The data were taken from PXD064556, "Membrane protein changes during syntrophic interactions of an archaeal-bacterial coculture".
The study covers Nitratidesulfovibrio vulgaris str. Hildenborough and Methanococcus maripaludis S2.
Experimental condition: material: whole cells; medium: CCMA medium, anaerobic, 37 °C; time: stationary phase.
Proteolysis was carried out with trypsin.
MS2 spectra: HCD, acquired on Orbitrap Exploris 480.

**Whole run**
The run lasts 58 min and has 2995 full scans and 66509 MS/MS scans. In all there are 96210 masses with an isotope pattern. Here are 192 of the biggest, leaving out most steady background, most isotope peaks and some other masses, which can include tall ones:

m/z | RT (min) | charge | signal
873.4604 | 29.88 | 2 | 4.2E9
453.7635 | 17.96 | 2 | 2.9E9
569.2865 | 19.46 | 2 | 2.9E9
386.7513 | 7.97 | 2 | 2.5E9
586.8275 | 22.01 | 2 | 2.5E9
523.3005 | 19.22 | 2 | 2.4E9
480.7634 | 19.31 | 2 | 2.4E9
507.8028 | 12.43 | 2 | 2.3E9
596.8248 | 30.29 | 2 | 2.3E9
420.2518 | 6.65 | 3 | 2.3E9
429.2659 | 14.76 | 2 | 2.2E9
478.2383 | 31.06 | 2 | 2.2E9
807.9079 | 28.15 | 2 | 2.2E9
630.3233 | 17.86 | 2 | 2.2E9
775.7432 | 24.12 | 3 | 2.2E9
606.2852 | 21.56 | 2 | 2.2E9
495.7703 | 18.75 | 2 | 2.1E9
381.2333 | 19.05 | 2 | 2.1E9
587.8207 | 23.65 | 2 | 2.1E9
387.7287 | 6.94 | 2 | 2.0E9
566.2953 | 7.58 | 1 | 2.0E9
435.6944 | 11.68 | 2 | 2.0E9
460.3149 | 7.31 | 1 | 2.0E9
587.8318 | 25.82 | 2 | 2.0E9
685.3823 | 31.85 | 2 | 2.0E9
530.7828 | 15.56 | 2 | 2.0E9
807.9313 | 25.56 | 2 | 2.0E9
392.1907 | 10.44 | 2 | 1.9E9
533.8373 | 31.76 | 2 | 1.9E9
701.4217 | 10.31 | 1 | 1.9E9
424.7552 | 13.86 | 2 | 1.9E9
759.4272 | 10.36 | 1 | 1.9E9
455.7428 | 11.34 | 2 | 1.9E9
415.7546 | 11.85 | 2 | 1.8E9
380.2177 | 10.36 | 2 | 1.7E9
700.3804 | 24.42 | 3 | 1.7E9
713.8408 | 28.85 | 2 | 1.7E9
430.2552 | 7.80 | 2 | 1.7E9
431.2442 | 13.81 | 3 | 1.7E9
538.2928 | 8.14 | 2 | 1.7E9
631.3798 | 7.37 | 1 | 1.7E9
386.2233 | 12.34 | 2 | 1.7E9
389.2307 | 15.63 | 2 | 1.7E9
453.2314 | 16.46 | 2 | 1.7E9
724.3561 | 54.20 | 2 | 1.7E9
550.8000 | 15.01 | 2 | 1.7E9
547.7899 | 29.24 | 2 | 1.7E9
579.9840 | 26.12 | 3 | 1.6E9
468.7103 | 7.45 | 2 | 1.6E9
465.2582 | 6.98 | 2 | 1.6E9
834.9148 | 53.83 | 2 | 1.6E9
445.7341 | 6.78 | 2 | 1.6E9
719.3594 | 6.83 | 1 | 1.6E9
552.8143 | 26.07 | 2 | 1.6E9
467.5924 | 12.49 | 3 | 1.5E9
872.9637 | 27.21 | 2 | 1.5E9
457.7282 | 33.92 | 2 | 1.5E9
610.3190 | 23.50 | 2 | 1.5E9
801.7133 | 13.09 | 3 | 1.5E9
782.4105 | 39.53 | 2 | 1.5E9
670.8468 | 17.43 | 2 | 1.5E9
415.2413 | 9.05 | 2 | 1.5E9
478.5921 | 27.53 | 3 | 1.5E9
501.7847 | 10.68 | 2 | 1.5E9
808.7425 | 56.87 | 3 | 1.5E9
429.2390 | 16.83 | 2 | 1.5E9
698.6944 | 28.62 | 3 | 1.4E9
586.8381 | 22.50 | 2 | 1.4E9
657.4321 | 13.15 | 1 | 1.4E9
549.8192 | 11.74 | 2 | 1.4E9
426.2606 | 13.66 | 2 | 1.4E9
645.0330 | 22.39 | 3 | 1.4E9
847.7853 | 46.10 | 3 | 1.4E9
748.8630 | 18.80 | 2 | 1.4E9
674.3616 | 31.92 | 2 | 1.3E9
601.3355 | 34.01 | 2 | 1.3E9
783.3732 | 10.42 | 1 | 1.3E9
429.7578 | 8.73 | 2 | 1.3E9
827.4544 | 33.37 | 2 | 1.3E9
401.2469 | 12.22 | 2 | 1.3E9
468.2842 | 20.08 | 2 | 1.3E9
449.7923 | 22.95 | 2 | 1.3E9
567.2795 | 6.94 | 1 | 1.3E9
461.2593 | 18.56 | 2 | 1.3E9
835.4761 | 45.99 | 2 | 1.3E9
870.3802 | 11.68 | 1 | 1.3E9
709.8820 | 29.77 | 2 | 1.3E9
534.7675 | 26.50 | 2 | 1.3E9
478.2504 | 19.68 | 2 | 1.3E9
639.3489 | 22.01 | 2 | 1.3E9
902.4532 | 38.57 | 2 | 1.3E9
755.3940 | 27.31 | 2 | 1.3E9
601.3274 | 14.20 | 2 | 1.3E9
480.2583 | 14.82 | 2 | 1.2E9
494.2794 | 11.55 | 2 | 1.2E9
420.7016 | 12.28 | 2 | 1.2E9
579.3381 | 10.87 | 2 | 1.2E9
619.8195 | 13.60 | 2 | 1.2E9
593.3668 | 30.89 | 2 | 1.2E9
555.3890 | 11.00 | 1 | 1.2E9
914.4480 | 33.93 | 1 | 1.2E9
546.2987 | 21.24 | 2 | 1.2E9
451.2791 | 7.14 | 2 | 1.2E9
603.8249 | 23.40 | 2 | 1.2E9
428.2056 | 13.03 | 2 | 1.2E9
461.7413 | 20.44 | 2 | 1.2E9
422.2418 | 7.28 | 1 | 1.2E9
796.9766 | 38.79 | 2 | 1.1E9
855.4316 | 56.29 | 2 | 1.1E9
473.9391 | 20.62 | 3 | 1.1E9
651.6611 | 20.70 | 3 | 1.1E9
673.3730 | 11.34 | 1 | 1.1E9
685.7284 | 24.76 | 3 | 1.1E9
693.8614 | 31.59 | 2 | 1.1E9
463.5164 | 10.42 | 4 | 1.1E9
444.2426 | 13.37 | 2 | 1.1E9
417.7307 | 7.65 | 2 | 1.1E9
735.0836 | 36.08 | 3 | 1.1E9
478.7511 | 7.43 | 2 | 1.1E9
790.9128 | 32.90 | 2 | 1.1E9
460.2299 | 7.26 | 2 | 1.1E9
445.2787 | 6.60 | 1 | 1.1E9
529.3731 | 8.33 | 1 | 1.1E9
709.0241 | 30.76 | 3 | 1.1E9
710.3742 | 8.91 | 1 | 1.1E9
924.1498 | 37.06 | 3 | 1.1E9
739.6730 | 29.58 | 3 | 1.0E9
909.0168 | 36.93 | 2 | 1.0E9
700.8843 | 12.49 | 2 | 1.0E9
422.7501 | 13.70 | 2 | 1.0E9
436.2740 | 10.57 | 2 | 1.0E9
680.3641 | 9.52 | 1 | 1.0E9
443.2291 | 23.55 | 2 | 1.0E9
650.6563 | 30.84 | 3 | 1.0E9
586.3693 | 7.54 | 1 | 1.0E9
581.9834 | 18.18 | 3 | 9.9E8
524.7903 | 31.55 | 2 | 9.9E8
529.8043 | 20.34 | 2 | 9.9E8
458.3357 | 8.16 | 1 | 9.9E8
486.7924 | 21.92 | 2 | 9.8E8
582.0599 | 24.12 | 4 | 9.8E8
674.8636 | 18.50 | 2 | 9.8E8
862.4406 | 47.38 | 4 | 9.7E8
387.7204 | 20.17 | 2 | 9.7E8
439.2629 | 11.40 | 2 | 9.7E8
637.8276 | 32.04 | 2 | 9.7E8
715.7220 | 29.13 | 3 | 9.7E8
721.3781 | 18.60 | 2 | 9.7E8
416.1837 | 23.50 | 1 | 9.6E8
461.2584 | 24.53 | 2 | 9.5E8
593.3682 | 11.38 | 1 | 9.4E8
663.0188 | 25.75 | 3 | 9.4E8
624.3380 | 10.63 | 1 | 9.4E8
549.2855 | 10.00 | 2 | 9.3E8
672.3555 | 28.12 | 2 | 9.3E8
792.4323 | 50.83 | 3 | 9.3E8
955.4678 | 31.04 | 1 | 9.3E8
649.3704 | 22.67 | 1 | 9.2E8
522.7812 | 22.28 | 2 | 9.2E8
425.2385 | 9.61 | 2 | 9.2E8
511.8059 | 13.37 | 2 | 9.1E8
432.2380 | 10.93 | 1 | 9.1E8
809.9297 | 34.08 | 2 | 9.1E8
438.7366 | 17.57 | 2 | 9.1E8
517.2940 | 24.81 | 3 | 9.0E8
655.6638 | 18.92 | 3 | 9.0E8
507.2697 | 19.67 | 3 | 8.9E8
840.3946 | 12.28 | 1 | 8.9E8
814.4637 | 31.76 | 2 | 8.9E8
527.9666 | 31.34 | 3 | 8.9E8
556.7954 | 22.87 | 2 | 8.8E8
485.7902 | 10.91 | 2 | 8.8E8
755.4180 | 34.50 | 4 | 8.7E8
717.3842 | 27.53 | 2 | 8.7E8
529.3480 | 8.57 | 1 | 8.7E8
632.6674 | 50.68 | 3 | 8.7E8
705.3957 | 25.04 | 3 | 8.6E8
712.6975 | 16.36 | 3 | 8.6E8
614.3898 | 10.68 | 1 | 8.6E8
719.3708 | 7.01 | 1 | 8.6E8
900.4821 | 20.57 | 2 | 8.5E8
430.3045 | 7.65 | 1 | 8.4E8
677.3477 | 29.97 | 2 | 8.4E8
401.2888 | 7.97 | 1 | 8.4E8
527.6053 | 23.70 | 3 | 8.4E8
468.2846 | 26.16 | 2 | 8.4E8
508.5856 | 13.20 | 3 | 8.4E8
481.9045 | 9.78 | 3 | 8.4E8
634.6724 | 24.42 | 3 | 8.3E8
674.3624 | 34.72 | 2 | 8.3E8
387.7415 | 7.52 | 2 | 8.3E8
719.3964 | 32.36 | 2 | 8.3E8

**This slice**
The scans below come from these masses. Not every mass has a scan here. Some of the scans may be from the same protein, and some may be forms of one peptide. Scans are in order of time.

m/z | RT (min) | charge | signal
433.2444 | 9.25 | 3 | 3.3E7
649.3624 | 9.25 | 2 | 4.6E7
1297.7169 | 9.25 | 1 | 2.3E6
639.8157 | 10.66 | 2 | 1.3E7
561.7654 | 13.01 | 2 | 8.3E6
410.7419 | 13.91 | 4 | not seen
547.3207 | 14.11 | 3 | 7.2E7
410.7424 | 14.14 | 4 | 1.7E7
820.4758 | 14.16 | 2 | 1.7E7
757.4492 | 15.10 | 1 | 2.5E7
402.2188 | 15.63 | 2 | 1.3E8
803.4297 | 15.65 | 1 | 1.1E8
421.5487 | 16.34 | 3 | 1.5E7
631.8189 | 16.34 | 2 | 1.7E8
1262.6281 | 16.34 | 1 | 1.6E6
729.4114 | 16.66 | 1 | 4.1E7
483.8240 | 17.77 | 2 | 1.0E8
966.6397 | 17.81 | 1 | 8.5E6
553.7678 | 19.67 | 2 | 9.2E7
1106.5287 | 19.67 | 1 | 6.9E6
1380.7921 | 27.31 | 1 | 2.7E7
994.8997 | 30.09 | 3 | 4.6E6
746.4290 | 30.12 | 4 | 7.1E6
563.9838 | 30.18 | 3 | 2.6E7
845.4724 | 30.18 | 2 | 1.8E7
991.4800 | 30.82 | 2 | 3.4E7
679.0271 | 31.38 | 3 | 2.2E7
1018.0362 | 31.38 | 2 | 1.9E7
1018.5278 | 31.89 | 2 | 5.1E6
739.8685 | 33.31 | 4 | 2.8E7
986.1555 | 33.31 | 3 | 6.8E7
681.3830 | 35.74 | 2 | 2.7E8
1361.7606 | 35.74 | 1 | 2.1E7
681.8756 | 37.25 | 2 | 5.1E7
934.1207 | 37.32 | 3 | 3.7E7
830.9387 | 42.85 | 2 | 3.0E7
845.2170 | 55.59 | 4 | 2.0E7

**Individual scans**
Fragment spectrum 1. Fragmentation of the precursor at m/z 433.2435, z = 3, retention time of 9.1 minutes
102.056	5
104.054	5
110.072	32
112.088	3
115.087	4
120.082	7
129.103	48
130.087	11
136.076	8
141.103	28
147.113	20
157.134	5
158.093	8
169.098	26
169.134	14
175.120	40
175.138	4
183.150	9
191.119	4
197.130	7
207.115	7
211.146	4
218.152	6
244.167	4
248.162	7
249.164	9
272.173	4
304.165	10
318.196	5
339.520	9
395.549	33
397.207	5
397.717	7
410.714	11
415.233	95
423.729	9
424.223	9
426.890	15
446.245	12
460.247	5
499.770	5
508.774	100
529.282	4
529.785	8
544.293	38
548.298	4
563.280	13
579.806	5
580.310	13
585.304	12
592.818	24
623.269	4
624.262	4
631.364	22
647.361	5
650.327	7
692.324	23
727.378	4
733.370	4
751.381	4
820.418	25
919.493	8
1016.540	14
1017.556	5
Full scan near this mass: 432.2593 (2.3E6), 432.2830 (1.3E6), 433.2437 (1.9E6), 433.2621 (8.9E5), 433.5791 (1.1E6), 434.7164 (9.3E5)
First choice: LPAPVKEGNSSAK
Estimated probability: 0.99
Peaks accounted for:
508.77  y10^2+
129.10  y1-18
544.29  y11^2+
395.55  y12^3+
820.42  y8
592.82  y12^2+
692.32  y7
147.11  y1
1016.54  y10
563.28  y6
410.71  y8^2+
130.09  y1-17
183.15  a2
339.52  y10^3+
919.49  y9
218.15  y2
499.77  y10-18^2+
460.25  y9^2+
102.06  Imm-E
211.15  b2

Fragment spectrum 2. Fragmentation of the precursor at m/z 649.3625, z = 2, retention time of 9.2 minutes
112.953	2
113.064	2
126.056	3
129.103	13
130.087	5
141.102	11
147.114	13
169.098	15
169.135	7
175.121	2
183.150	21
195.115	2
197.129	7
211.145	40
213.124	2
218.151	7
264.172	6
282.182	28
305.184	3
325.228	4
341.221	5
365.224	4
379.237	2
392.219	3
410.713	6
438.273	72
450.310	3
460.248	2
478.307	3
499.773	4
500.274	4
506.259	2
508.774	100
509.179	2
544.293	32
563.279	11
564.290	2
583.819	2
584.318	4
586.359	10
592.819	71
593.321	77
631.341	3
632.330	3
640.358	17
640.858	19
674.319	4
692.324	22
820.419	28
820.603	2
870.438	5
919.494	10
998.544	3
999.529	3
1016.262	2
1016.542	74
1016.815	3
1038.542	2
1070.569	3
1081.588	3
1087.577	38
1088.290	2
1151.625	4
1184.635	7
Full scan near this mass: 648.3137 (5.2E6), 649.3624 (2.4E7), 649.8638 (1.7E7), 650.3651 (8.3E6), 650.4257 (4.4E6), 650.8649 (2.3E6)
Same neutral mass as scan 1, in a different charge state and at about the same time. Shared peaks include that scan's y8, y8^2+, y9, y9^2+, y10, y10^2+, y11^2+ and y12^2+.
First choice: LPAPVKEGNSSAK
Estimated probability: 0.99
Peaks accounted for:
508.77  y10^2+
593.32  y12^2+ isotope
1016.54  y10
592.82  y12^2+
211.15  b2
1087.58  y11
544.29  y11^2+
820.42  y8
282.18  b3
692.32  y7
183.15  a2
640.86  precursor-18^2+ isotope
640.36  precursor-18^2+
169.10  int. PA
147.11  y1
129.10  y1-18
563.28  y6
141.10  int. PA-28
919.49  y9
169.14  int. PV-28
218.15  y2
1184.64  y12
197.13  int. PV
264.17  b3-18
410.71  y8^2+
130.09  y1-17
325.23  int. PVK
500.27  y10-18^2+ isotope
674.32  y7-18
499.77  y10-18^2+
478.31  b5
305.18  y3
450.31  a5
392.22  y4
460.25  y9^2+
583.82  y12-18^2+
506.26  y5
379.24  b4

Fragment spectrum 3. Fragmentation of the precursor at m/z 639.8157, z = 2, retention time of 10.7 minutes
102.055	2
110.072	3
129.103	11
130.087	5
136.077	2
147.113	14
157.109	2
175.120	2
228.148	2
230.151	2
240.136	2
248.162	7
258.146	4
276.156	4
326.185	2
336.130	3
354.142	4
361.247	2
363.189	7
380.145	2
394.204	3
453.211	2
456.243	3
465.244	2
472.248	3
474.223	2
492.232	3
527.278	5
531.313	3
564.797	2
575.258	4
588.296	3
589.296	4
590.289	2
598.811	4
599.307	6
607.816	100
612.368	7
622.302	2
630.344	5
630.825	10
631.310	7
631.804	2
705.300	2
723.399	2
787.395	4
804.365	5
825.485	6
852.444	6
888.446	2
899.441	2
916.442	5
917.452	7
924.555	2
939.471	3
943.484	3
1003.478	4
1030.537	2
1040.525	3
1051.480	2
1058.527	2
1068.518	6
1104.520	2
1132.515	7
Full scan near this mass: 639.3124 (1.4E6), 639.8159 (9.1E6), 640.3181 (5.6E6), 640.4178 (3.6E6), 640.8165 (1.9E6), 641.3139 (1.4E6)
First choice: RAPMAIM[Oxidation]ESEK
Estimated probability: 0.99
Peaks accounted for:
607.82  precursor-64^2+
147.11  y1
129.10  y1-18
363.19  y3
631.31  precursor-17^2+
1132.52  b10
1068.52  b10-64
852.44  b8-64
130.09  y1-17
527.28  b5
916.44  b8
787.40  b7
276.16  y2
1003.48  b9
258.15  y2-18
394.20  b7^2+
939.47  b9-64
492.23  y4
456.24  b4
1051.48  y9
723.40  b7-64
474.22  y4-18
102.06  Imm-E
888.45  a8
1104.52  y10-18
228.15  b2
1058.53  y10-64
Further peaks fit a co-eluting peptide: ESHVHDVIITK/2 at m/z 639.35, with y2 248.16, b3 354.14, y3 361.25, b4 453.21, b6 705.30, b7 804.37, y7 825.49, b8 917.45, y8 924.56, b9 1030.54

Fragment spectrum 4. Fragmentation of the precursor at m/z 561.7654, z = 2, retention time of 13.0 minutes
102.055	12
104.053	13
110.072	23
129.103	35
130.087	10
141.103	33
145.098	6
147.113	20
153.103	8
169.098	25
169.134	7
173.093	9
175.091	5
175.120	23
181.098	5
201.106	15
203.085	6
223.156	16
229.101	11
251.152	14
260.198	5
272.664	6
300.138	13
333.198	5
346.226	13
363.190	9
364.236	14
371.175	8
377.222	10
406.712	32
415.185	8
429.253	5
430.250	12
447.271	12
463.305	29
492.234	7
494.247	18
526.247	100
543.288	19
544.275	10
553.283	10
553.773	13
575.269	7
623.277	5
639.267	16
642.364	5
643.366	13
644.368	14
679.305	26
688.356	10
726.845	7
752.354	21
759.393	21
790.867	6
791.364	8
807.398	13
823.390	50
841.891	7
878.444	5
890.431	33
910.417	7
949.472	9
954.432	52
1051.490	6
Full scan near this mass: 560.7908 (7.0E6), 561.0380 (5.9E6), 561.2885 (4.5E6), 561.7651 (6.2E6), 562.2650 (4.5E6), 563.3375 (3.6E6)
Against scan 3, the neutral mass is about 156.10 Da lighter. Shared peaks include that scan's y1, y3, y4 and y9. Moved by the same mass: that scan's b4 to 300.14 (b3 here), b5 to 371.18 (b4 here).
First choice: APMAIM[Oxidation]ESEK
Estimated probability: 0.99
Peaks accounted for:
526.25  y9^2+
954.43  y8
823.39  y7
129.10  y1-18
890.43  y8-64
141.10  a2
169.10  b2
759.39  y7-64
752.35  y6
147.11  y1
494.25  y9-64^2+
639.27  y5
104.05  Imm-M
300.14  b3
102.06  Imm-E
688.36  y6-64
130.09  y1-17
363.19  y3
371.18  b4
492.23  y4
575.27  y5-64
1051.49  y9

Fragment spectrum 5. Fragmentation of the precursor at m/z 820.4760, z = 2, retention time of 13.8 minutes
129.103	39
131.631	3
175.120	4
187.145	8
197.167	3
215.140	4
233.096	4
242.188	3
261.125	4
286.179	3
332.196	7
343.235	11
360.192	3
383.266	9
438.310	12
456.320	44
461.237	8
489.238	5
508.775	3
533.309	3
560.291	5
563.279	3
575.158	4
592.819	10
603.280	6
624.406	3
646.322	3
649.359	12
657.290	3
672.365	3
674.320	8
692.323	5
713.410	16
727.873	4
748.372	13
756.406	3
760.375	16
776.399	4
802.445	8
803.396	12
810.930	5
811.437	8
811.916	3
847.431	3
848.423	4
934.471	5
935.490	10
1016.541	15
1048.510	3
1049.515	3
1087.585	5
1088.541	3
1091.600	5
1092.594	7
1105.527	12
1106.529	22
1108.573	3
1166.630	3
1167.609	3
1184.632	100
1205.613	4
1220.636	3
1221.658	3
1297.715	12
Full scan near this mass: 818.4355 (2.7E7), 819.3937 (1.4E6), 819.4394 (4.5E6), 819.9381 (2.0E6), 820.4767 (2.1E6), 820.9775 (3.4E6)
Compared with scan 2, the neutral mass is about 342.23 Da heavier. The peaks in common include scan 2's y6, y7, y10, y10^2+, y11, y12 and y12^2+. Moved by the same mass: scan 2's b3 to 624.41 (b6 here).
First choice: TIKLPAPVKEGNSSAK
Estimated probability: 0.90
Peaks accounted for:
1184.63  y12
456.32  b4
129.10  y1-18
713.41  y14^2+
1016.54  y10
438.31  b4-18
1297.72  y13
649.36  y13^2+
803.40  y8-17
343.24  b3
592.82  y12^2+
674.32  y7-18
187.15  a2
692.32  y7
1087.59  y11
215.14  b2
508.78  y10^2+
624.41  b6
1166.63  y12-18
242.19  int. IK
563.28  y6
1167.61  y12-17
Further peaks fit a co-eluting peptide: MTSNVGNSAQDTSGLR/2 at m/z 819.38, with y1 175.12, b2 233.10, y5 533.31, y8 847.43, y10 1048.51, y11 1105.53

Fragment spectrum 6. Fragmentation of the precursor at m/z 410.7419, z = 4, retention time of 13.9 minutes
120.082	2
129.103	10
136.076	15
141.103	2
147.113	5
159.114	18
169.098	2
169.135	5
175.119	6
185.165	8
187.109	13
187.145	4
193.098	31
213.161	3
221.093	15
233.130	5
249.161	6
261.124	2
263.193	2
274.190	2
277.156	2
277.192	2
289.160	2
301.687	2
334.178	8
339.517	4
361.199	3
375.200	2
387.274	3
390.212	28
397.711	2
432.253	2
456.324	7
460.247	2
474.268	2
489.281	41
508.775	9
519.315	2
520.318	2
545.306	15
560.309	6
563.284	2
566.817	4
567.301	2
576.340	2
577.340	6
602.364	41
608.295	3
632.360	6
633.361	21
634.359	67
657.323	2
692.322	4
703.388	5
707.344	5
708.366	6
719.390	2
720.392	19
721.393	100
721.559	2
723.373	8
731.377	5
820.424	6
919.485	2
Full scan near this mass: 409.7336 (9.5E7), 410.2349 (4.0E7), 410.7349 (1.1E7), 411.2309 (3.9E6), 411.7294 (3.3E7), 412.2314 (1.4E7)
The same neutral mass as scan 5, at another charge and at about the same time. Recurring here: scan 5's b4, y6, y7 and y10^2+.
First choice: TIKLPAPVKEGNSSAK
Estimated probability: 0.90
Peaks accounted for:
129.10  y1-18
508.78  y10^2+
456.32  b4
820.42  y8
703.39  b14-17^2+
147.11  y1
692.32  y7
339.52  y10^3+
187.15  a2
277.19  b5^2+
460.25  y9^2+
919.49  y9
563.28  y6
Further peaks fit a co-eluting peptide: LYAVAER/2 at m/z 411.23, with y1 175.12, b2 277.16, y3 375.20, y4 474.27, y5 545.31, y6 708.37

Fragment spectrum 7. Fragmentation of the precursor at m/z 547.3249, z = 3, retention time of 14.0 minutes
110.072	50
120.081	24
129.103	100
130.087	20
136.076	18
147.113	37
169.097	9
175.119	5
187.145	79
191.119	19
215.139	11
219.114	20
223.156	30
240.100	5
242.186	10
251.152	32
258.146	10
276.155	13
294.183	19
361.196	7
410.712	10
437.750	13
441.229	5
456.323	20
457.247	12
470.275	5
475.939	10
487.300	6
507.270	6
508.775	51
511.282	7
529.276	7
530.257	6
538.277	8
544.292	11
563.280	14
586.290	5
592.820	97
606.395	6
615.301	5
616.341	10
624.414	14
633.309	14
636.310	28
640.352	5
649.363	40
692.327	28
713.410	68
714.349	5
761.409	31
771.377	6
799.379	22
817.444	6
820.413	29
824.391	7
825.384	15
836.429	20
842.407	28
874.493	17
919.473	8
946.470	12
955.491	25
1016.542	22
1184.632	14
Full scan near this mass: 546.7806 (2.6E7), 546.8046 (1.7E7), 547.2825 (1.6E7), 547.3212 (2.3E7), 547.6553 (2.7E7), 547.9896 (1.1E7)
The same neutral mass as scan 6, in a different charge state and at about the same time. Shared peaks include that scan's b4, y1, y6, y7, y8 and y10^2+.
First choice: TIKLPAPVKEGNSSAK
Estimated probability: 0.90
Peaks accounted for:
129.10  y1-18
592.82  y12^2+
187.15  a2
713.41  y14^2+
508.78  y10^2+
649.36  y13^2+
147.11  y1
820.41  y8
692.33  y7
1016.54  y10
456.32  b4
130.09  y1-17
1184.63  y12
624.41  b6
563.28  y6
215.14  b2
544.29  y11^2+
410.71  y8^2+
242.19  int. IK
475.94  y14^3+
258.15  int. KE
169.10  int. PA
606.40  b6-18
640.35  y13-18^2+
Further peaks fit a co-eluting peptide: HLQQEYFK/2 at m/z 546.78, with b2 251.15, y2 294.18, y3 457.25, b4 507.27, y4 586.29, b5 636.31, y5 714.35, b6 799.38, y6 842.41, y7 955.49

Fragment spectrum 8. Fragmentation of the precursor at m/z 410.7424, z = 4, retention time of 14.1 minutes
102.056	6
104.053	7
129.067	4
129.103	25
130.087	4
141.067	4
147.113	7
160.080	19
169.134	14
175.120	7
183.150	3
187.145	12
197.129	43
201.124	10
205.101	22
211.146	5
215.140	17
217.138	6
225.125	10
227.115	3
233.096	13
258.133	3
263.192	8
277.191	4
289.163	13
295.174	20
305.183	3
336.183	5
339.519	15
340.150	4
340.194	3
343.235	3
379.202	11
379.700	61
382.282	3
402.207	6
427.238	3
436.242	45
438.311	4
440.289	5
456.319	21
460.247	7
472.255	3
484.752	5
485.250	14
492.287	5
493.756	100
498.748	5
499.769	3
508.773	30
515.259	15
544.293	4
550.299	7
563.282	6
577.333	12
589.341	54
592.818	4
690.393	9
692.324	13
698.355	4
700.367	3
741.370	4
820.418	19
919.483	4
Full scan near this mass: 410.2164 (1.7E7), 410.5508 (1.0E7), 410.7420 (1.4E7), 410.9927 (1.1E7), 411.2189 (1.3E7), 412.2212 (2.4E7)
The same precursor as scan 6 and at about the same time. Recurring here: scan 6's y1, y6, y7, y8, y9, y9^2+, y10^2+ and y10^3+.
First choice: TIKLPAPVKEGNSSAK
Estimated probability: 0.99
Peaks accounted for:
197.13  b2-18
508.77  y10^2+
129.10  y1-18
456.32  b4
820.42  y8
215.14  b2
339.52  y10^3+
692.32  y7
187.15  a2
201.12  y2-17
460.25  y9^2+
147.11  y1
563.28  y6
102.06  Imm-E
277.19  b5^2+
544.29  y11^2+
438.31  b4-18
592.82  y12^2+
919.48  y9
130.09  y1-17
305.18  y3
343.24  b3
499.77  y10-18^2+

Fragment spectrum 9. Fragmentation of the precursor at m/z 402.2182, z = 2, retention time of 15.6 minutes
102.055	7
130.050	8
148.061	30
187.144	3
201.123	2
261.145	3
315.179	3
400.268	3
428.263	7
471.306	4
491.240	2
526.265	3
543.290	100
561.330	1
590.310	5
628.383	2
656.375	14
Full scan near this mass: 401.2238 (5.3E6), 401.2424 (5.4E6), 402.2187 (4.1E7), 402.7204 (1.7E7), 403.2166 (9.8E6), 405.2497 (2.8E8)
First choice: RTGIDIE
Estimated probability: 0.99
Peaks accounted for:
543.29  b5
148.06  y1
656.38  b6
130.05  y1-18
428.26  b4
102.06  Imm-E
261.15  y2
526.27  b5-17
315.18  b3
400.27  a4
628.38  a6

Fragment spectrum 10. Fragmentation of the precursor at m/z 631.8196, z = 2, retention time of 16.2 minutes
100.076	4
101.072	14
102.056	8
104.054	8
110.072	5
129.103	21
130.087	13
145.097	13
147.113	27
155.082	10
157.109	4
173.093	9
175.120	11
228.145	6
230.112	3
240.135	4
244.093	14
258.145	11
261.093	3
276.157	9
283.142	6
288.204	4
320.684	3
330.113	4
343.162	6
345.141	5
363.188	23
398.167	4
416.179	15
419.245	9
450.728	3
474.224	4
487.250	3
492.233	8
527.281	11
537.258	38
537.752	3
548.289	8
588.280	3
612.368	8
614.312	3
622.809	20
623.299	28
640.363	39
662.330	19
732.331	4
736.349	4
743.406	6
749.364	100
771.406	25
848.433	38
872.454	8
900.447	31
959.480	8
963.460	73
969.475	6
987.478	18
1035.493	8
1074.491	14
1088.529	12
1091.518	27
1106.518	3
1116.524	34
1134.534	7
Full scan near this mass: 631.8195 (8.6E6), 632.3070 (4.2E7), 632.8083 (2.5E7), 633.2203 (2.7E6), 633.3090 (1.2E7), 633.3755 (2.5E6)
Relative to scan 3, this peptide measures about 15.99 Da lighter. Shared peaks include that scan's b2, b5, y1, y2, y3 and y4. Shifted by that mass: that scan's b7 to 771.41, b8 to 900.45, b9 to 987.48, b10 to 1116.52, y9 to 1035.49.
First choice: RAPMAIMESEK
Estimated probability: 0.99
Peaks accounted for:
640.36  b6
1116.52  b10
900.45  b8
623.30  precursor-17^2+
147.11  y1
771.41  b7
363.19  y3
129.10  y1-18
622.81  precursor-18^2+
987.48  b9
130.09  y1-17
1088.53  y10-18
527.28  b5
258.15  y2-18
276.16  y2
872.45  a8
612.37  a6
104.05  Imm-M
102.06  Imm-E
1035.49  y9
492.23  y4
959.48  a9
969.48  b9-18
743.41  a7
228.15  b2
736.35  y6
474.22  y4-18
320.68  b6^2+
1106.52  y10
450.73  b8^2+
Further peaks fit a co-eluting peptide: ATQDVSNEMIR/2 at m/z 632.31, with b2 173.09, y1 175.12, y2 288.20, b4 416.18, y3 419.25, y4 548.29, y5 662.33, y6 749.36, y7 848.43, y8 963.46, y9 1091.52

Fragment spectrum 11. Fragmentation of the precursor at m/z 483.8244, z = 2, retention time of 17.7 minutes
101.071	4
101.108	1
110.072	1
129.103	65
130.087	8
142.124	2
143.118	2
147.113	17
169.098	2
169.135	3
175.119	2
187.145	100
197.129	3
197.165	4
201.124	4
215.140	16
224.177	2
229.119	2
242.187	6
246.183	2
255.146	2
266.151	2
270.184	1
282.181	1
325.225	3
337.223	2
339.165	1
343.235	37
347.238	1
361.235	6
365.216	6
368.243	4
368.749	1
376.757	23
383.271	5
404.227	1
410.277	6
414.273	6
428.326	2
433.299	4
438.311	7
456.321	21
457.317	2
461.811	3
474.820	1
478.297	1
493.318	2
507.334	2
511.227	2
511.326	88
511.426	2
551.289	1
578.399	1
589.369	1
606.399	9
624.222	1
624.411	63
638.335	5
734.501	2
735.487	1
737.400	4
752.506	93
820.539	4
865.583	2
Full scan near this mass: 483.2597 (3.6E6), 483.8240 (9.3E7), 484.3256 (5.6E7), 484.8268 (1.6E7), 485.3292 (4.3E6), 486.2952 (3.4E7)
Compared with scan 5, this peptide measures about 673.30 Da lighter. Shared peaks include that scan's b2, b3, b4 and b6. Moved by the same mass, divided by the ion's charge: that scan's y11 to 414.27 (y4 here), y12 to 511.33 (y5 here), y14^2+ to 376.76 (y7^2+ here).
First choice: TIKLPAPVK
Estimated probability: 0.99
Peaks accounted for:
187.15  a2
752.51  y7
511.33  y5
129.10  y1-18
624.41  b6
343.24  b3
376.76  y7^2+
456.32  b4
147.11  y1
215.14  b2
606.40  b6-18
130.09  y1-17
438.31  b4-18
361.24  b7^2+
414.27  y4
410.28  int. KLPA
242.19  int. IK
433.30  y8^2+
368.24  y7-17^2+
820.54  b8
325.23  b3-18
197.13  b2-18
865.58  y8
246.18  y2
428.33  a4
266.15  int. PAP
169.10  int. PA
282.18  int. LPA
474.82  precursor-18^2+
101.11  Imm-K

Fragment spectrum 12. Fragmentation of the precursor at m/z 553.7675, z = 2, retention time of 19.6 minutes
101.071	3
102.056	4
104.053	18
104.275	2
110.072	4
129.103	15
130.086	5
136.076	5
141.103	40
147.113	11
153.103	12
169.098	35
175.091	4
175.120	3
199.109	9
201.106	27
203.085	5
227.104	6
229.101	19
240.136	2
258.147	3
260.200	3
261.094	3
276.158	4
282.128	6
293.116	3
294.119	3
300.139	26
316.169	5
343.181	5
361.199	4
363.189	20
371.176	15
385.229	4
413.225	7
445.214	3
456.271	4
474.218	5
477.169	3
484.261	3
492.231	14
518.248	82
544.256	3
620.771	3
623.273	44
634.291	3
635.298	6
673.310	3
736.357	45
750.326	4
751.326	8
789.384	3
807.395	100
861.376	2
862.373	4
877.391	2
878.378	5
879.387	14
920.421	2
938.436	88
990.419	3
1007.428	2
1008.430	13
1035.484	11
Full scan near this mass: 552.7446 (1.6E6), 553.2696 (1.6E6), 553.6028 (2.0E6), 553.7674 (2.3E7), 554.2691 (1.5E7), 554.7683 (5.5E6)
Compared with scan 4, the neutral mass is about 16.00 Da lighter. Shared peaks include that scan's b2, b3, b4, y1, y3 and y4. Moved by the same mass: scan 4's y5 to 623.27, y6 to 736.36, y7 to 807.40, y8 to 938.44, y9 to 1035.48.
First choice: APMAIMESEK
Estimated probability: 0.99
Peaks accounted for:
807.40  y7
938.44  y8
518.25  y9^2+
736.36  y6
623.27  y5
141.10  a2
169.10  b2
201.11  int. PM-28
300.14  b3
363.19  y3
229.10  int. PM
104.05  Imm-M
129.10  y1-18
371.18  b4
492.23  y4
147.11  y1
1035.48  y9
413.23  int. PMAI
282.13  b3-18
316.17  int. MAI
203.09  int. MA
474.22  y4-18
130.09  y1-17
343.18  a4
276.16  y2
175.09  int. MA-28
102.06  Imm-E
484.26  b5
258.15  y2-18
673.31  int. PMAIME
445.21  int. AIME
789.38  y7-18
477.17  int. MESE
920.42  y8-18

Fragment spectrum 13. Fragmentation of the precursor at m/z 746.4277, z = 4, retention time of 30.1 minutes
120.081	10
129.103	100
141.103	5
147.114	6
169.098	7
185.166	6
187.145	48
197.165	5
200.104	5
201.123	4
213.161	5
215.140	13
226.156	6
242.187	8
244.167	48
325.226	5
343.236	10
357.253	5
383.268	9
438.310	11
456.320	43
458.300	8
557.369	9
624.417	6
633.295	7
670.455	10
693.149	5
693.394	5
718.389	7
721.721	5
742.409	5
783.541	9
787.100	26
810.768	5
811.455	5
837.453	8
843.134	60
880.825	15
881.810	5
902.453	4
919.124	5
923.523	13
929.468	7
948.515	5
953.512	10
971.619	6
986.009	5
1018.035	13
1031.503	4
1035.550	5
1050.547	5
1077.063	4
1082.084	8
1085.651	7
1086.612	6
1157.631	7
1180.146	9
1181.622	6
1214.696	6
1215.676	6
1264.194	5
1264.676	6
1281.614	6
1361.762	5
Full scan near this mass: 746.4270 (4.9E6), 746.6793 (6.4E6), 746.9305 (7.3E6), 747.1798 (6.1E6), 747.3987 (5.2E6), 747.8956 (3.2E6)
Against scan 7, the neutral mass is about 1342.73 Da heavier. Shared peaks include scan 7's b2, b4, b6 and y1. Moved by the same mass, divided by the ion's charge: that scan's y8^2+ to 1082.08 (y20^2+ here), y10^2+ to 1180.15 (y22^2+ here), y11^2+ to 1215.68 (y23^2+ here), y12^2+ to 1264.19 (y24^2+ here), y14^3+ to 923.52 (y26^3+ here).
First choice: TIKLPAPVKEGNSSAKFENGMLIVTLPK
Estimated probability: 0.99
Peaks accounted for:
129.10  y1-18
843.13  y24^3+
187.15  a2
244.17  y2
456.32  b4
787.10  y22^3+
880.83  y25^3+
1018.04  y19^2+
215.14  b2
923.52  y26^3+
438.31  b4-18
120.08  Imm-F
953.51  y18^2+
670.46  y6
343.24  b3
383.27  y7-18^2+
557.37  y5
783.54  y7
1180.15  y22^2+
458.30  y4
1082.08  y20^2+
242.19  int. IK
169.10  int. PA
1085.65  y10
226.16  y2-18
185.17  int. IV-28
1214.70  y11
624.42  b6
1215.68  y23^2+
147.11  y1
1264.19  y24^2+
1361.76  y12
213.16  int. IV
141.10  int. PA-28
721.72  y20^3+
357.25  y3
810.77  y23^3+
325.23  b3-18
201.12  int. VT

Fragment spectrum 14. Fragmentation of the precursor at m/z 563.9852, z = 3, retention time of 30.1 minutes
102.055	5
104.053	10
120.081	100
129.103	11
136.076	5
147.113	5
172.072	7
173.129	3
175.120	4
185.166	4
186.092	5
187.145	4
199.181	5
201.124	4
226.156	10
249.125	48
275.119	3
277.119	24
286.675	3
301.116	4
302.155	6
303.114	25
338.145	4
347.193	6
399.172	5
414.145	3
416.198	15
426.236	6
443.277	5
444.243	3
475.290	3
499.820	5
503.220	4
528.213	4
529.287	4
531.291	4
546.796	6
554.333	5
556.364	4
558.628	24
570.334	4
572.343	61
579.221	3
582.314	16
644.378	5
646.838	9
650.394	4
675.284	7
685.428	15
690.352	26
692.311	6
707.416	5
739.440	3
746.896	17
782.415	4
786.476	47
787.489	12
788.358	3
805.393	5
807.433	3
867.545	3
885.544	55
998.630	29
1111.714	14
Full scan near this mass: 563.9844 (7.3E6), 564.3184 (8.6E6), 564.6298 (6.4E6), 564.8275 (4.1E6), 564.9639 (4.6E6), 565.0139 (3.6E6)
First choice: FENGMLIVTLPKAEK
Estimated probability: 0.99
Peaks accounted for:
120.08  Imm-F
572.34  y5
885.54  y8
249.13  a2
786.48  y7
998.63  y9
303.11  int. NGM
277.12  b2
416.20  int. NGML
685.43  y6
1111.71  y10
129.10  y1-18
104.05  Imm-M
226.16  int. PK
172.07  int. NG
675.28  b6-17
692.31  b6
347.19  y3
426.24  int. PKAE
302.16  int. GML
707.42  y13^2+
554.33  y5-18
102.06  Imm-E
147.11  y1
443.28  y8^2+
805.39  b7
499.82  y9^2+
556.36  y10^2+
201.12  int. VT
301.12  int. ENG
650.39  y12^2+
579.22  b5
286.68  y5^2+
173.13  int. VT-28
475.29  y4

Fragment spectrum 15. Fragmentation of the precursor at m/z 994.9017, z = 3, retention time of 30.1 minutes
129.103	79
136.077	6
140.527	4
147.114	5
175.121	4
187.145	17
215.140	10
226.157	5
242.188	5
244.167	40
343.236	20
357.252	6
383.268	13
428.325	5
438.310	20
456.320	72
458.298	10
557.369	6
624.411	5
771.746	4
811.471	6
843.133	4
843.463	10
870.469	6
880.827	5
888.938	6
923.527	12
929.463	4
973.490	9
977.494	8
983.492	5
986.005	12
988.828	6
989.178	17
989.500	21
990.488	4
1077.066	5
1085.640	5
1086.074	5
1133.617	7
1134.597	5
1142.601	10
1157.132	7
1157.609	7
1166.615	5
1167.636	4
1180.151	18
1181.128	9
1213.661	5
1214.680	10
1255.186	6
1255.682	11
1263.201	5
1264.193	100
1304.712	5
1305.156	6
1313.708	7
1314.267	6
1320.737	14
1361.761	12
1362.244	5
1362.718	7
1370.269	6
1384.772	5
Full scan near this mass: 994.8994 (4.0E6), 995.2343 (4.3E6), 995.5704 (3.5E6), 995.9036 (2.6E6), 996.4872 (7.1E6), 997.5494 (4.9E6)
Same neutral mass as scan 13, in a different charge state and at about the same time. Recurring here: scan 13's y5, y10, y11, y12, y22^2+, y24^2+, y25^3+ and y26^3+.
First choice: TIKLPAPVKEGNSSAKFENGMLIVTLPK
Estimated probability: 0.90
Peaks accounted for:
1264.19  y24^2+
129.10  y1-18
456.32  b4
244.17  y2
343.24  b3
438.31  b4-18
1180.15  y22^2+
187.15  a2
1320.74  y25^2+
383.27  y7-18^2+
1361.76  y12
923.53  y26^3+
1255.68  y24-17^2+
1214.68  y11
215.14  b2
458.30  y4
1157.13  b22^2+
1370.27  b26^2+
357.25  y3
557.37  y5
1255.19  y24-18^2+
811.47  b16^2+
1213.66  b23^2+
880.83  y25^3+
226.16  y2-18
1384.77  y26^2+
1304.71  b25-18^2+
624.41  b6
1085.64  y10
428.33  a4
242.19  int. IK
1263.20  b24^2+
147.11  y1

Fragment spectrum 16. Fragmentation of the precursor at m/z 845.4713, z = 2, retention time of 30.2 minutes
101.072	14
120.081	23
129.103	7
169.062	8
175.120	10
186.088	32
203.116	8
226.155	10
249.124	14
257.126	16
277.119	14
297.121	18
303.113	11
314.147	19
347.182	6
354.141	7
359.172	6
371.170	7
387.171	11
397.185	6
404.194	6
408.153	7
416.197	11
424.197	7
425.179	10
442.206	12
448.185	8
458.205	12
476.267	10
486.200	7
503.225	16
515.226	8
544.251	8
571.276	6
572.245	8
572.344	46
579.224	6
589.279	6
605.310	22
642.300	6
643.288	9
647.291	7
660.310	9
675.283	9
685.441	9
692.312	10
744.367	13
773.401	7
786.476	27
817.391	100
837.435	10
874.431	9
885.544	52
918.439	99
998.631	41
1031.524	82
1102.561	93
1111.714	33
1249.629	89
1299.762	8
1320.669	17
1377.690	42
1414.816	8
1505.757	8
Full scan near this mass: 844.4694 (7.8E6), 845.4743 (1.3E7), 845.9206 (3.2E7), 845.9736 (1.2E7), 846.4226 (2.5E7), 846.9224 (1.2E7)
The same neutral mass as scan 14, at another charge and at about the same time. Recurring here: scan 14's b2, b5, b6, y5, y7, y8, y9 and y10.
First choice: FENGMLIVTLPKAEK
Estimated probability: 0.99
Peaks accounted for:
885.54  y8
572.34  y5
998.63  y9
1111.71  y10
786.48  y7
120.08  Imm-F
277.12  b2
249.12  a2
303.11  int. NGM
416.20  int. NGML
692.31  b6
675.28  b6-17
448.19  b4
129.10  y1-18
579.22  b5

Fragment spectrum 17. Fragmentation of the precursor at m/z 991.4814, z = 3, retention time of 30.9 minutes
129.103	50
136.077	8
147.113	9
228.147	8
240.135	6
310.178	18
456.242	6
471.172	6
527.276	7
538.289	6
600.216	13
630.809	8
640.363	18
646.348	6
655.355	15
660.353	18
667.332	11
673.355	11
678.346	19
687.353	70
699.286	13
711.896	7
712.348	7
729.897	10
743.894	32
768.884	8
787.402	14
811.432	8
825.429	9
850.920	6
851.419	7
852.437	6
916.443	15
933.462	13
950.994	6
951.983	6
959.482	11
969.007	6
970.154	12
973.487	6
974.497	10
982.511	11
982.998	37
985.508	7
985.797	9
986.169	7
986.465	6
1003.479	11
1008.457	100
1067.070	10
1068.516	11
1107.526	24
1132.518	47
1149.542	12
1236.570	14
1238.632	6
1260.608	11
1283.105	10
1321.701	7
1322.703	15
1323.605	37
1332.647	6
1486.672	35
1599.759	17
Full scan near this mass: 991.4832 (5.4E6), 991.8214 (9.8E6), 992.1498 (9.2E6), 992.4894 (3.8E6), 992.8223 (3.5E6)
Against scan 3, the neutral mass is about 1693.81 Da heavier. Recurring here: scan 3's b2, b4, b5, b7, b8, b9, b10 and y1.
First choice: RAPMAIM[Oxidation]ESEKIIYSEVPEDEEVYK
Estimated probability: 0.99
Peaks accounted for:
1008.46  y8
687.35  b12^2+
129.10  y1-18
1132.52  b10
983.00  b17^2+
1323.61  y11
1486.67  y12
743.89  b13^2+
1107.53  y9
678.35  b12-18^2+
640.36  b6
310.18  y2
1599.76  y13
916.44  b8
1236.57  y10
787.40  b7
600.22  int. PEDEE
699.29  int. PEDEEV
933.46  b16^2+
970.15  precursor-64^3+
1260.61  b11
1003.48  b9
667.33  y5
1068.52  b10-64
825.43  b14^2+
147.11  y1
630.81  b11^2+
228.15  b2
136.08  Imm-Y
527.28  b5
456.24  b4
538.29  y4
471.17  int. PEDE

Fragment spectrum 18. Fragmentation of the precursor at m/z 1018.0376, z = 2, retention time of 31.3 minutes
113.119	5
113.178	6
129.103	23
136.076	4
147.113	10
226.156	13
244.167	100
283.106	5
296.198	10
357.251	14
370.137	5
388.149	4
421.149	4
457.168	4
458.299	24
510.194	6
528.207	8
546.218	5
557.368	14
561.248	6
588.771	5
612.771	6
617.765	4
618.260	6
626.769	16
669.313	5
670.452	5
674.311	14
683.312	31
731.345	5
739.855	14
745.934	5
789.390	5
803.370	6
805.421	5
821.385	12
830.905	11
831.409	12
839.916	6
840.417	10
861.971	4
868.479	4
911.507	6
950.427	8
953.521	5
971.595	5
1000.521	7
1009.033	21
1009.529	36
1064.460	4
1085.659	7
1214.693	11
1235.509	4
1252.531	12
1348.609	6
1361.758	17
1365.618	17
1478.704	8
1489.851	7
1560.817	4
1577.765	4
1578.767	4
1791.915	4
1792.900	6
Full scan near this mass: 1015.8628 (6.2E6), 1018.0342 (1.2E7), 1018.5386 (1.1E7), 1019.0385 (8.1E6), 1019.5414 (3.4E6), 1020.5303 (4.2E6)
Against scan 13, this peptide measures about 947.62 Da lighter. The peaks in common include that scan's y2, y3, y4, y5, y6, y11, y12 and y18^2+.
First choice: EGNSSAKFENGMLIVTLPK
Estimated probability: 0.99
Peaks accounted for:
244.17  y2
1009.53  precursor-17^2+
683.31  b13^2+
458.30  y4
129.10  y1-18
1009.03  precursor-18^2+
1365.62  b13
1361.76  y12
626.77  b12^2+
357.25  y3
739.86  b14^2+
557.37  y5
674.31  b7
226.16  y2-18
831.41  b16-18^2+ isotope
1252.53  b12
821.39  b8
1214.69  y11
830.91  b16-18^2+
147.11  y1
840.42  b16^2+ isotope
528.21  b6-18
950.43  b9
1478.70  b14
1489.85  y13
839.92  b16^2+
618.26  b12-17^2+
803.37  b8-18
561.25  b11^2+
546.22  b6
953.52  y18^2+
670.45  y6
731.35  b14-17^2+
370.14  b4-18
283.11  b3-18
971.60  y9
789.39  b15^2+
1235.51  b12-17
1064.46  b10
1578.77  b15 isotope
457.17  b5-18
1791.92  b17
1577.77  b15
388.15  b4
617.77  b12-18^2+

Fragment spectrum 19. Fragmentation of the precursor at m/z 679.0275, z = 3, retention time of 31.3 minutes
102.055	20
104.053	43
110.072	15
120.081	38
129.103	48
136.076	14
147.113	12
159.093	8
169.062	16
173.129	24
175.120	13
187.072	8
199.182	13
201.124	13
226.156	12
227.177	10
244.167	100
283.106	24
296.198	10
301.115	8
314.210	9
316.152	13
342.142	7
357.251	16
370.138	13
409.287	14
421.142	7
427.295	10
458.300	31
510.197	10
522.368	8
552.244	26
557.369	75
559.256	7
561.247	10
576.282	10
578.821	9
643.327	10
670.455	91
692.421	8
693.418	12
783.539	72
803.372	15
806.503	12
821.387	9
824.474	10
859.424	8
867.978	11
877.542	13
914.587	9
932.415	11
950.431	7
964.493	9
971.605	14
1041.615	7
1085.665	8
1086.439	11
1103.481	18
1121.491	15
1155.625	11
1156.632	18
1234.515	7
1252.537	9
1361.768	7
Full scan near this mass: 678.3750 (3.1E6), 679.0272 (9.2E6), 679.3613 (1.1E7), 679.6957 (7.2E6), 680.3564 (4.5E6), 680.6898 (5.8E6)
Same neutral mass as scan 18, in a different charge state and at about the same time. Shared peaks include that scan's y1, y2, y3, y4, y5, y6, y9 and y12.
First choice: EGNSSAKFENGMLIVTLPK
Estimated probability: 0.99
Peaks accounted for:
244.17  y2
670.46  y6
557.37  y5
783.54  y7
129.10  y1-18
104.05  Imm-M
120.08  Imm-F
458.30  y4
552.24  b11-18^2+
173.13  int. VT-28
283.11  b3-18
102.06  a1
1103.48  b11-18
357.25  y3
169.06  b2-18
803.37  b8-18
1121.49  b11
971.61  y9
199.18  int. LI-28
370.14  b4-18
201.12  int. VT
226.16  y2-18
147.11  y1
932.42  b9-18
867.98  y16^2+
227.18  int. LI
561.25  b11^2+
296.20  int. IVT-18
824.47  y15^2+
427.30  int. LIVT
314.21  int. IVT
1252.54  b12
821.39  b8
914.59  y8
301.12  b3
187.07  b2
1361.77  y12
950.43  b9
1234.52  b12-18

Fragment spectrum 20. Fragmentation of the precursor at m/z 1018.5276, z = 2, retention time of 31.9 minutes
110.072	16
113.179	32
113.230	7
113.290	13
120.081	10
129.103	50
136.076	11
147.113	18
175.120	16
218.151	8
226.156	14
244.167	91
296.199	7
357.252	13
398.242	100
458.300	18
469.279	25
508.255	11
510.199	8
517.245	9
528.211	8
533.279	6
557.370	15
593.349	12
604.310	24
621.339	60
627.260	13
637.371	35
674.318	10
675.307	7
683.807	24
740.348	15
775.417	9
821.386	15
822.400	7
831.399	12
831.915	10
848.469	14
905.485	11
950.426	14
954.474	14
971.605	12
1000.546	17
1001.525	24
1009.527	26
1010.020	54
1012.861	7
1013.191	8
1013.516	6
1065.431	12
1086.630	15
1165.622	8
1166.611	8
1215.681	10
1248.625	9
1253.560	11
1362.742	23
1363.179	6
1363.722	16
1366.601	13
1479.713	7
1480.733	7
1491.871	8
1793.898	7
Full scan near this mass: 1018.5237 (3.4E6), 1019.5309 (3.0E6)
Compared with scan 19, the neutral mass is about 0.98 Da heavier. Recurring here: scan 19's b8, b9, y1, y2, y3, y4, y5 and y9. Shifted by that mass: scan 19's y12 to 1362.74.
First choice: EGNSSAKFEN[Deamidated]GMLIVTLPK
Estimated probability: 0.99
Peaks accounted for:
244.17  y2
1010.02  precursor-17^2+
129.10  y1-18
1009.53  precursor-18^2+
683.81  b13^2+
1362.74  y12
147.11  y1
458.30  y4
821.39  b8
740.35  b14^2+
1086.63  y10
557.37  y5
226.16  y2-18
950.43  b9
357.25  y3
1366.60  b13
627.26  b12^2+
971.61  y9
831.40  b16-18^2+
1215.68  y11
674.32  b7
120.08  Imm-F
528.21  b6-18

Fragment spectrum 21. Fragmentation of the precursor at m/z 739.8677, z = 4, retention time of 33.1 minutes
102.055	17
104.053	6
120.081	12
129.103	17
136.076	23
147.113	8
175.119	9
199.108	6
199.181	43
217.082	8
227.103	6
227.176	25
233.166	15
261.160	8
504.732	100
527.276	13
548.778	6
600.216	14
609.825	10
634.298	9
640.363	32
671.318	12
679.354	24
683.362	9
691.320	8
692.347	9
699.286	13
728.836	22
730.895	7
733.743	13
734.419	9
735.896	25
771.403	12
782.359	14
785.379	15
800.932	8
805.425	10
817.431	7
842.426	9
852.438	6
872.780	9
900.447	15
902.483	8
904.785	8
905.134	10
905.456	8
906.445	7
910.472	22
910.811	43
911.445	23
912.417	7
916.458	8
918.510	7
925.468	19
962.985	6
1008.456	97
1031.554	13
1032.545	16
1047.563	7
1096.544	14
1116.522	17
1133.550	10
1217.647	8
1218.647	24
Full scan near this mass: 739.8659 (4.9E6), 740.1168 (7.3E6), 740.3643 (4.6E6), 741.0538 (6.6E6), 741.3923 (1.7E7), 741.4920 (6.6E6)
Against scan 17, the neutral mass is about 15.98 Da lighter. The peaks in common include scan 17's b5, b6, y1 and y8. Moved by the same mass, divided by the ion's charge: scan 17's b7 to 771.40, b8 to 900.45, b10 to 1116.52, b12^2+ to 679.35, b13^2+ to 735.90.
First choice: RAPMAIMESEKIIYSEVPEDEEVYK
Estimated probability: 0.99
Peaks accounted for:
504.73  y8^2+
1008.46  y8
199.18  int. II-28
640.36  b6
735.90  b13^2+
227.18  int. II
679.35  b12^2+
136.08  Imm-Y
925.47  b16^2+
129.10  y1-18
1116.52  b10
102.06  Imm-E
900.45  b8
782.36  y6
600.22  int. PEDEE
699.29  int. PEDEEV
527.28  b5
771.40  b7
916.46  b16-18^2+
217.08  int. ES
147.11  y1
817.43  b14^2+
852.44  b15-17^2+
227.10  int. PE
104.05  Imm-M
199.11  int. PE-28

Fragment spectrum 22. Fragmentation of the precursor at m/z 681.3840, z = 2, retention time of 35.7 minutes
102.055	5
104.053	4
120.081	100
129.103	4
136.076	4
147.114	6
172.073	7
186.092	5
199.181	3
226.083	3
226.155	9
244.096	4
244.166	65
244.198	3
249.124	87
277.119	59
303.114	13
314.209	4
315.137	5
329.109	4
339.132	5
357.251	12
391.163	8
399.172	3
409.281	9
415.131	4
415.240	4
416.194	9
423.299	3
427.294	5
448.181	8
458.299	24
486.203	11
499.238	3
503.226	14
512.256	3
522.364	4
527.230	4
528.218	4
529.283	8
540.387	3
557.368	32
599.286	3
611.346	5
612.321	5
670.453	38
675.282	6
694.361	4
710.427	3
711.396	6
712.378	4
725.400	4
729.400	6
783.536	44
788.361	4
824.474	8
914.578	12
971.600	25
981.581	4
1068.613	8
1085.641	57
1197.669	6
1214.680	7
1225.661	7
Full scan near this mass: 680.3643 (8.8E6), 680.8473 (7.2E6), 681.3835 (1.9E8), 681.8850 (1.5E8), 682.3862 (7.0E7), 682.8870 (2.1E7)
Against scan 16, this peptide measures about 328.17 Da lighter. The peaks in common include scan 16's b2 and b4. Moved by the same mass: that scan's y5 to 244.17 (y2 here), y7 to 458.30 (y4 here), y8 to 557.37 (y5 here), y9 to 670.45 (y6 here), y10 to 783.54 (y7 here).
First choice: FENGMLIVTLPK
Estimated probability: 0.99
Peaks accounted for:
120.08  Imm-F
249.12  a2
244.17  y2
277.12  b2
1085.64  y10
783.54  y7
670.45  y6
557.37  y5
971.60  y9
458.30  y4
303.11  int. NGM
914.58  y8
357.25  y3
226.16  y2-18
448.18  b4
391.16  b3
1068.61  y10-17
1214.68  y11
172.07  int. NG
675.28  b6-17
1197.67  y11-17
147.11  y1
427.29  int. LIVT
102.06  Imm-E
314.21  int. IVT
129.10  y1-18
104.05  Imm-M
244.10  int. EN
788.36  b7-17
415.24  int. GMLI
226.08  int. EN-18

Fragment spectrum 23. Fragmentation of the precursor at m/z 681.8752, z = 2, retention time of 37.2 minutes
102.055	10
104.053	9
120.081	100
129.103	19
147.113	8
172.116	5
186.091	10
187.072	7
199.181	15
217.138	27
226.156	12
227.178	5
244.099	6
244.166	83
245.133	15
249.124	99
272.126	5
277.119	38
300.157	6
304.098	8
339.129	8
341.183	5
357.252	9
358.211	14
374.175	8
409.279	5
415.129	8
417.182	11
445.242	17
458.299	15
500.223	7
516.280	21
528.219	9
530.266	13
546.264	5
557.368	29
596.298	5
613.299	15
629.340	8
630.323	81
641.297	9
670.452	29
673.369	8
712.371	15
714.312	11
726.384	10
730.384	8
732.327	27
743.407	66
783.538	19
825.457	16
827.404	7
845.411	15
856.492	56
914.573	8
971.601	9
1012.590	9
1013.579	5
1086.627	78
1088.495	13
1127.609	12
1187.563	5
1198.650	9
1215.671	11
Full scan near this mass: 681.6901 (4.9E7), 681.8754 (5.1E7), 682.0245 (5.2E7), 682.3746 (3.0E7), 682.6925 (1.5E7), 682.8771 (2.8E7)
Against scan 22, the neutral mass is about 0.98 Da heavier. Shared peaks include that scan's y2, y3, y4, y5, y6, y7, y8 and y9. Moved by the same mass: scan 22's y10 to 1086.63, y11 to 1215.67.
First choice: FEN[Deamidated]GMLIVTLPK
Estimated probability: 0.99
Peaks accounted for:
120.08  Imm-F
249.12  a2
244.17  y2
1086.63  y10
277.12  b2
670.45  y6
557.37  y5
217.14  int. ML-28
129.10  y1-18
783.54  y7
458.30  y4
245.13  int. ML
199.18  int. LI-28
226.16  y2-18
417.18  int. N[Deamidated]GML
1215.67  y11
102.06  Imm-E
1198.65  y11-17
971.60  y9
357.25  y3
104.05  Imm-M
147.11  y1
914.57  y8
304.10  int. N[Deamidated]GM
227.18  int. LI

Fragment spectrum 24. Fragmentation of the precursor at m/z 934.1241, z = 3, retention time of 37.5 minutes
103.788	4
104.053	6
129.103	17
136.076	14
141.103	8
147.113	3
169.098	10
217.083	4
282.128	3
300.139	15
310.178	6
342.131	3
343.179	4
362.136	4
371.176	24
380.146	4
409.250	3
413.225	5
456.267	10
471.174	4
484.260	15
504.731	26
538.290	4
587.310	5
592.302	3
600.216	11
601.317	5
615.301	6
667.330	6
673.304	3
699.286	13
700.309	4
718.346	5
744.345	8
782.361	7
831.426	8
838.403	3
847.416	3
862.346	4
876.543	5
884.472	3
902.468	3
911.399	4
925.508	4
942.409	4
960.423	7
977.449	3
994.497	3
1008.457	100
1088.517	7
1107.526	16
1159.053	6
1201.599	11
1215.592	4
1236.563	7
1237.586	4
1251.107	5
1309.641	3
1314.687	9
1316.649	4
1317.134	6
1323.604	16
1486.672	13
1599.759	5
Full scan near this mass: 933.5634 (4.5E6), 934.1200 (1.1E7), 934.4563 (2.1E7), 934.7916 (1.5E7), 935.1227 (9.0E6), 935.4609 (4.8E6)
Against scan 21, the neutral mass is about 156.09 Da lighter. Shared peaks include scan 21's y1, y6, y8 and y8^2+. Shifted by that mass: scan 21's b5 to 371.18 (b4 here), b6 to 484.26 (b5 here), b7 to 615.30 (b6 here), b8 to 744.35 (b7 here), b10 to 960.42 (b9 here).
First choice: APMAIMESEKIIYSEVPEDEEVYK
Estimated probability: 0.99
Peaks accounted for:
1008.46  y8
504.73  y8^2+
371.18  b4
129.10  y1-18
1323.60  y11
1107.53  y9
484.26  b5
300.14  b3
136.08  Imm-Y
1486.67  y12
699.29  int. PEDEEV
600.22  int. PEDEE
1201.60  b11
169.10  b2
456.27  a5
1314.69  b12
141.10  a2
744.35  b7
1236.56  y10
1088.52  b10
960.42  b9
782.36  y6
667.33  y5
1159.05  y19^2+
310.18  y2
615.30  b6
104.05  Imm-M
413.23  int. PMAI
587.31  a6
1251.11  y21^2+
1599.76  y13
1215.59  y20^2+
538.29  y4
1237.59  b22-17^2+
380.15  int. YSE
911.40  y7
343.18  a4
362.14  int. YSE-18
942.41  b9-18
217.08  int. ES
471.17  int. PEDE
282.13  b3-18
847.42  b15^2+
673.30  int. PMAIME
147.11  y1
342.13  int. PED
838.40  b15-18^2+
409.25  y3
592.30  b11-18^2+

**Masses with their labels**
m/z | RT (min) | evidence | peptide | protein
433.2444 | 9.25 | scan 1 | LPAPVKEGNSSAK | hsp20
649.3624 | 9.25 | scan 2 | LPAPVKEGNSSAK | hsp20
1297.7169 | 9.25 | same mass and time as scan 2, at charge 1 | LPAPVKEGNSSAK | hsp20
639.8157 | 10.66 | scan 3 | RAPMAIM[Oxidation]ESEK | hsp20
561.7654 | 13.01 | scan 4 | APMAIM[Oxidation]ESEK | hsp20
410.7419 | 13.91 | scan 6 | TIKLPAPVKEGNSSAK | hsp20
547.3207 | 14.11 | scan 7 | TIKLPAPVKEGNSSAK | hsp20
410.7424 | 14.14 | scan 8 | TIKLPAPVKEGNSSAK | hsp20
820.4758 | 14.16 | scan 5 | TIKLPAPVKEGNSSAK | hsp20
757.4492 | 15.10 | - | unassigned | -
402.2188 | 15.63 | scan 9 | RTGIDIE | hsp20
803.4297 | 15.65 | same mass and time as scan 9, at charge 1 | RTGIDIE | hsp20
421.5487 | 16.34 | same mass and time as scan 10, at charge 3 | RAPMAIMESEK | hsp20
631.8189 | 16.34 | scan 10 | RAPMAIMESEK | hsp20
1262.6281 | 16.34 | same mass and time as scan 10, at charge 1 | RAPMAIMESEK | hsp20
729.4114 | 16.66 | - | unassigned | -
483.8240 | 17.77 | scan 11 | TIKLPAPVK | hsp20
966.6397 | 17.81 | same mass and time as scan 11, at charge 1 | TIKLPAPVK | hsp20
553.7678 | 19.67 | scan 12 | APMAIMESEK | hsp20
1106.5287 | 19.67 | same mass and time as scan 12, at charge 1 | APMAIMESEK | hsp20
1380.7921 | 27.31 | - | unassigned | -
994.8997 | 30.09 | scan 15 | TIKLPAPVKEGNSSAKFENGMLIVTLPK | hsp20
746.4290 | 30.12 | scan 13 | TIKLPAPVKEGNSSAKFENGMLIVTLPK | hsp20
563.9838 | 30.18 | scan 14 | FENGMLIVTLPKAEK | hsp20
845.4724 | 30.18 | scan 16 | FENGMLIVTLPKAEK | hsp20
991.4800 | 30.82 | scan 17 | RAPMAIM[Oxidation]ESEKIIYSEVPEDEEVYK | hsp20
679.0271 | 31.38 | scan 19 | EGNSSAKFENGMLIVTLPK | hsp20
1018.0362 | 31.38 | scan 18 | EGNSSAKFENGMLIVTLPK | hsp20
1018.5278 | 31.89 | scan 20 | EGNSSAKFEN[Deamidated]GMLIVTLPK | hsp20
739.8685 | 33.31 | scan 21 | RAPMAIMESEKIIYSEVPEDEEVYK | hsp20
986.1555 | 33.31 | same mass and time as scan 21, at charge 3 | RAPMAIMESEKIIYSEVPEDEEVYK | hsp20
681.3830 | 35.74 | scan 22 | FENGMLIVTLPK | hsp20
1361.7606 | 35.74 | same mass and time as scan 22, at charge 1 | FENGMLIVTLPK | hsp20
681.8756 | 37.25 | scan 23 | FEN[Deamidated]GMLIVTLPK | hsp20
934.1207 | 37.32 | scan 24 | APMAIMESEKIIYSEVPEDEEVYK | hsp20
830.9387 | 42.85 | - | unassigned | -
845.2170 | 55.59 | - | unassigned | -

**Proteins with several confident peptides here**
- Scans 1, 2, 3, 4, 5, 6, 7, 8, 9, 10, 11, 12, 13, 14, 15, 16, 17, 18, 19, 20, 21, 22, 23 and 24: 12 peptides of Heat shock protein Hsp20 (hsp20, Q6LZE5, Methanococcus maripaludis). These scans cover residues 90-145 and 148-154 of its 154 residues.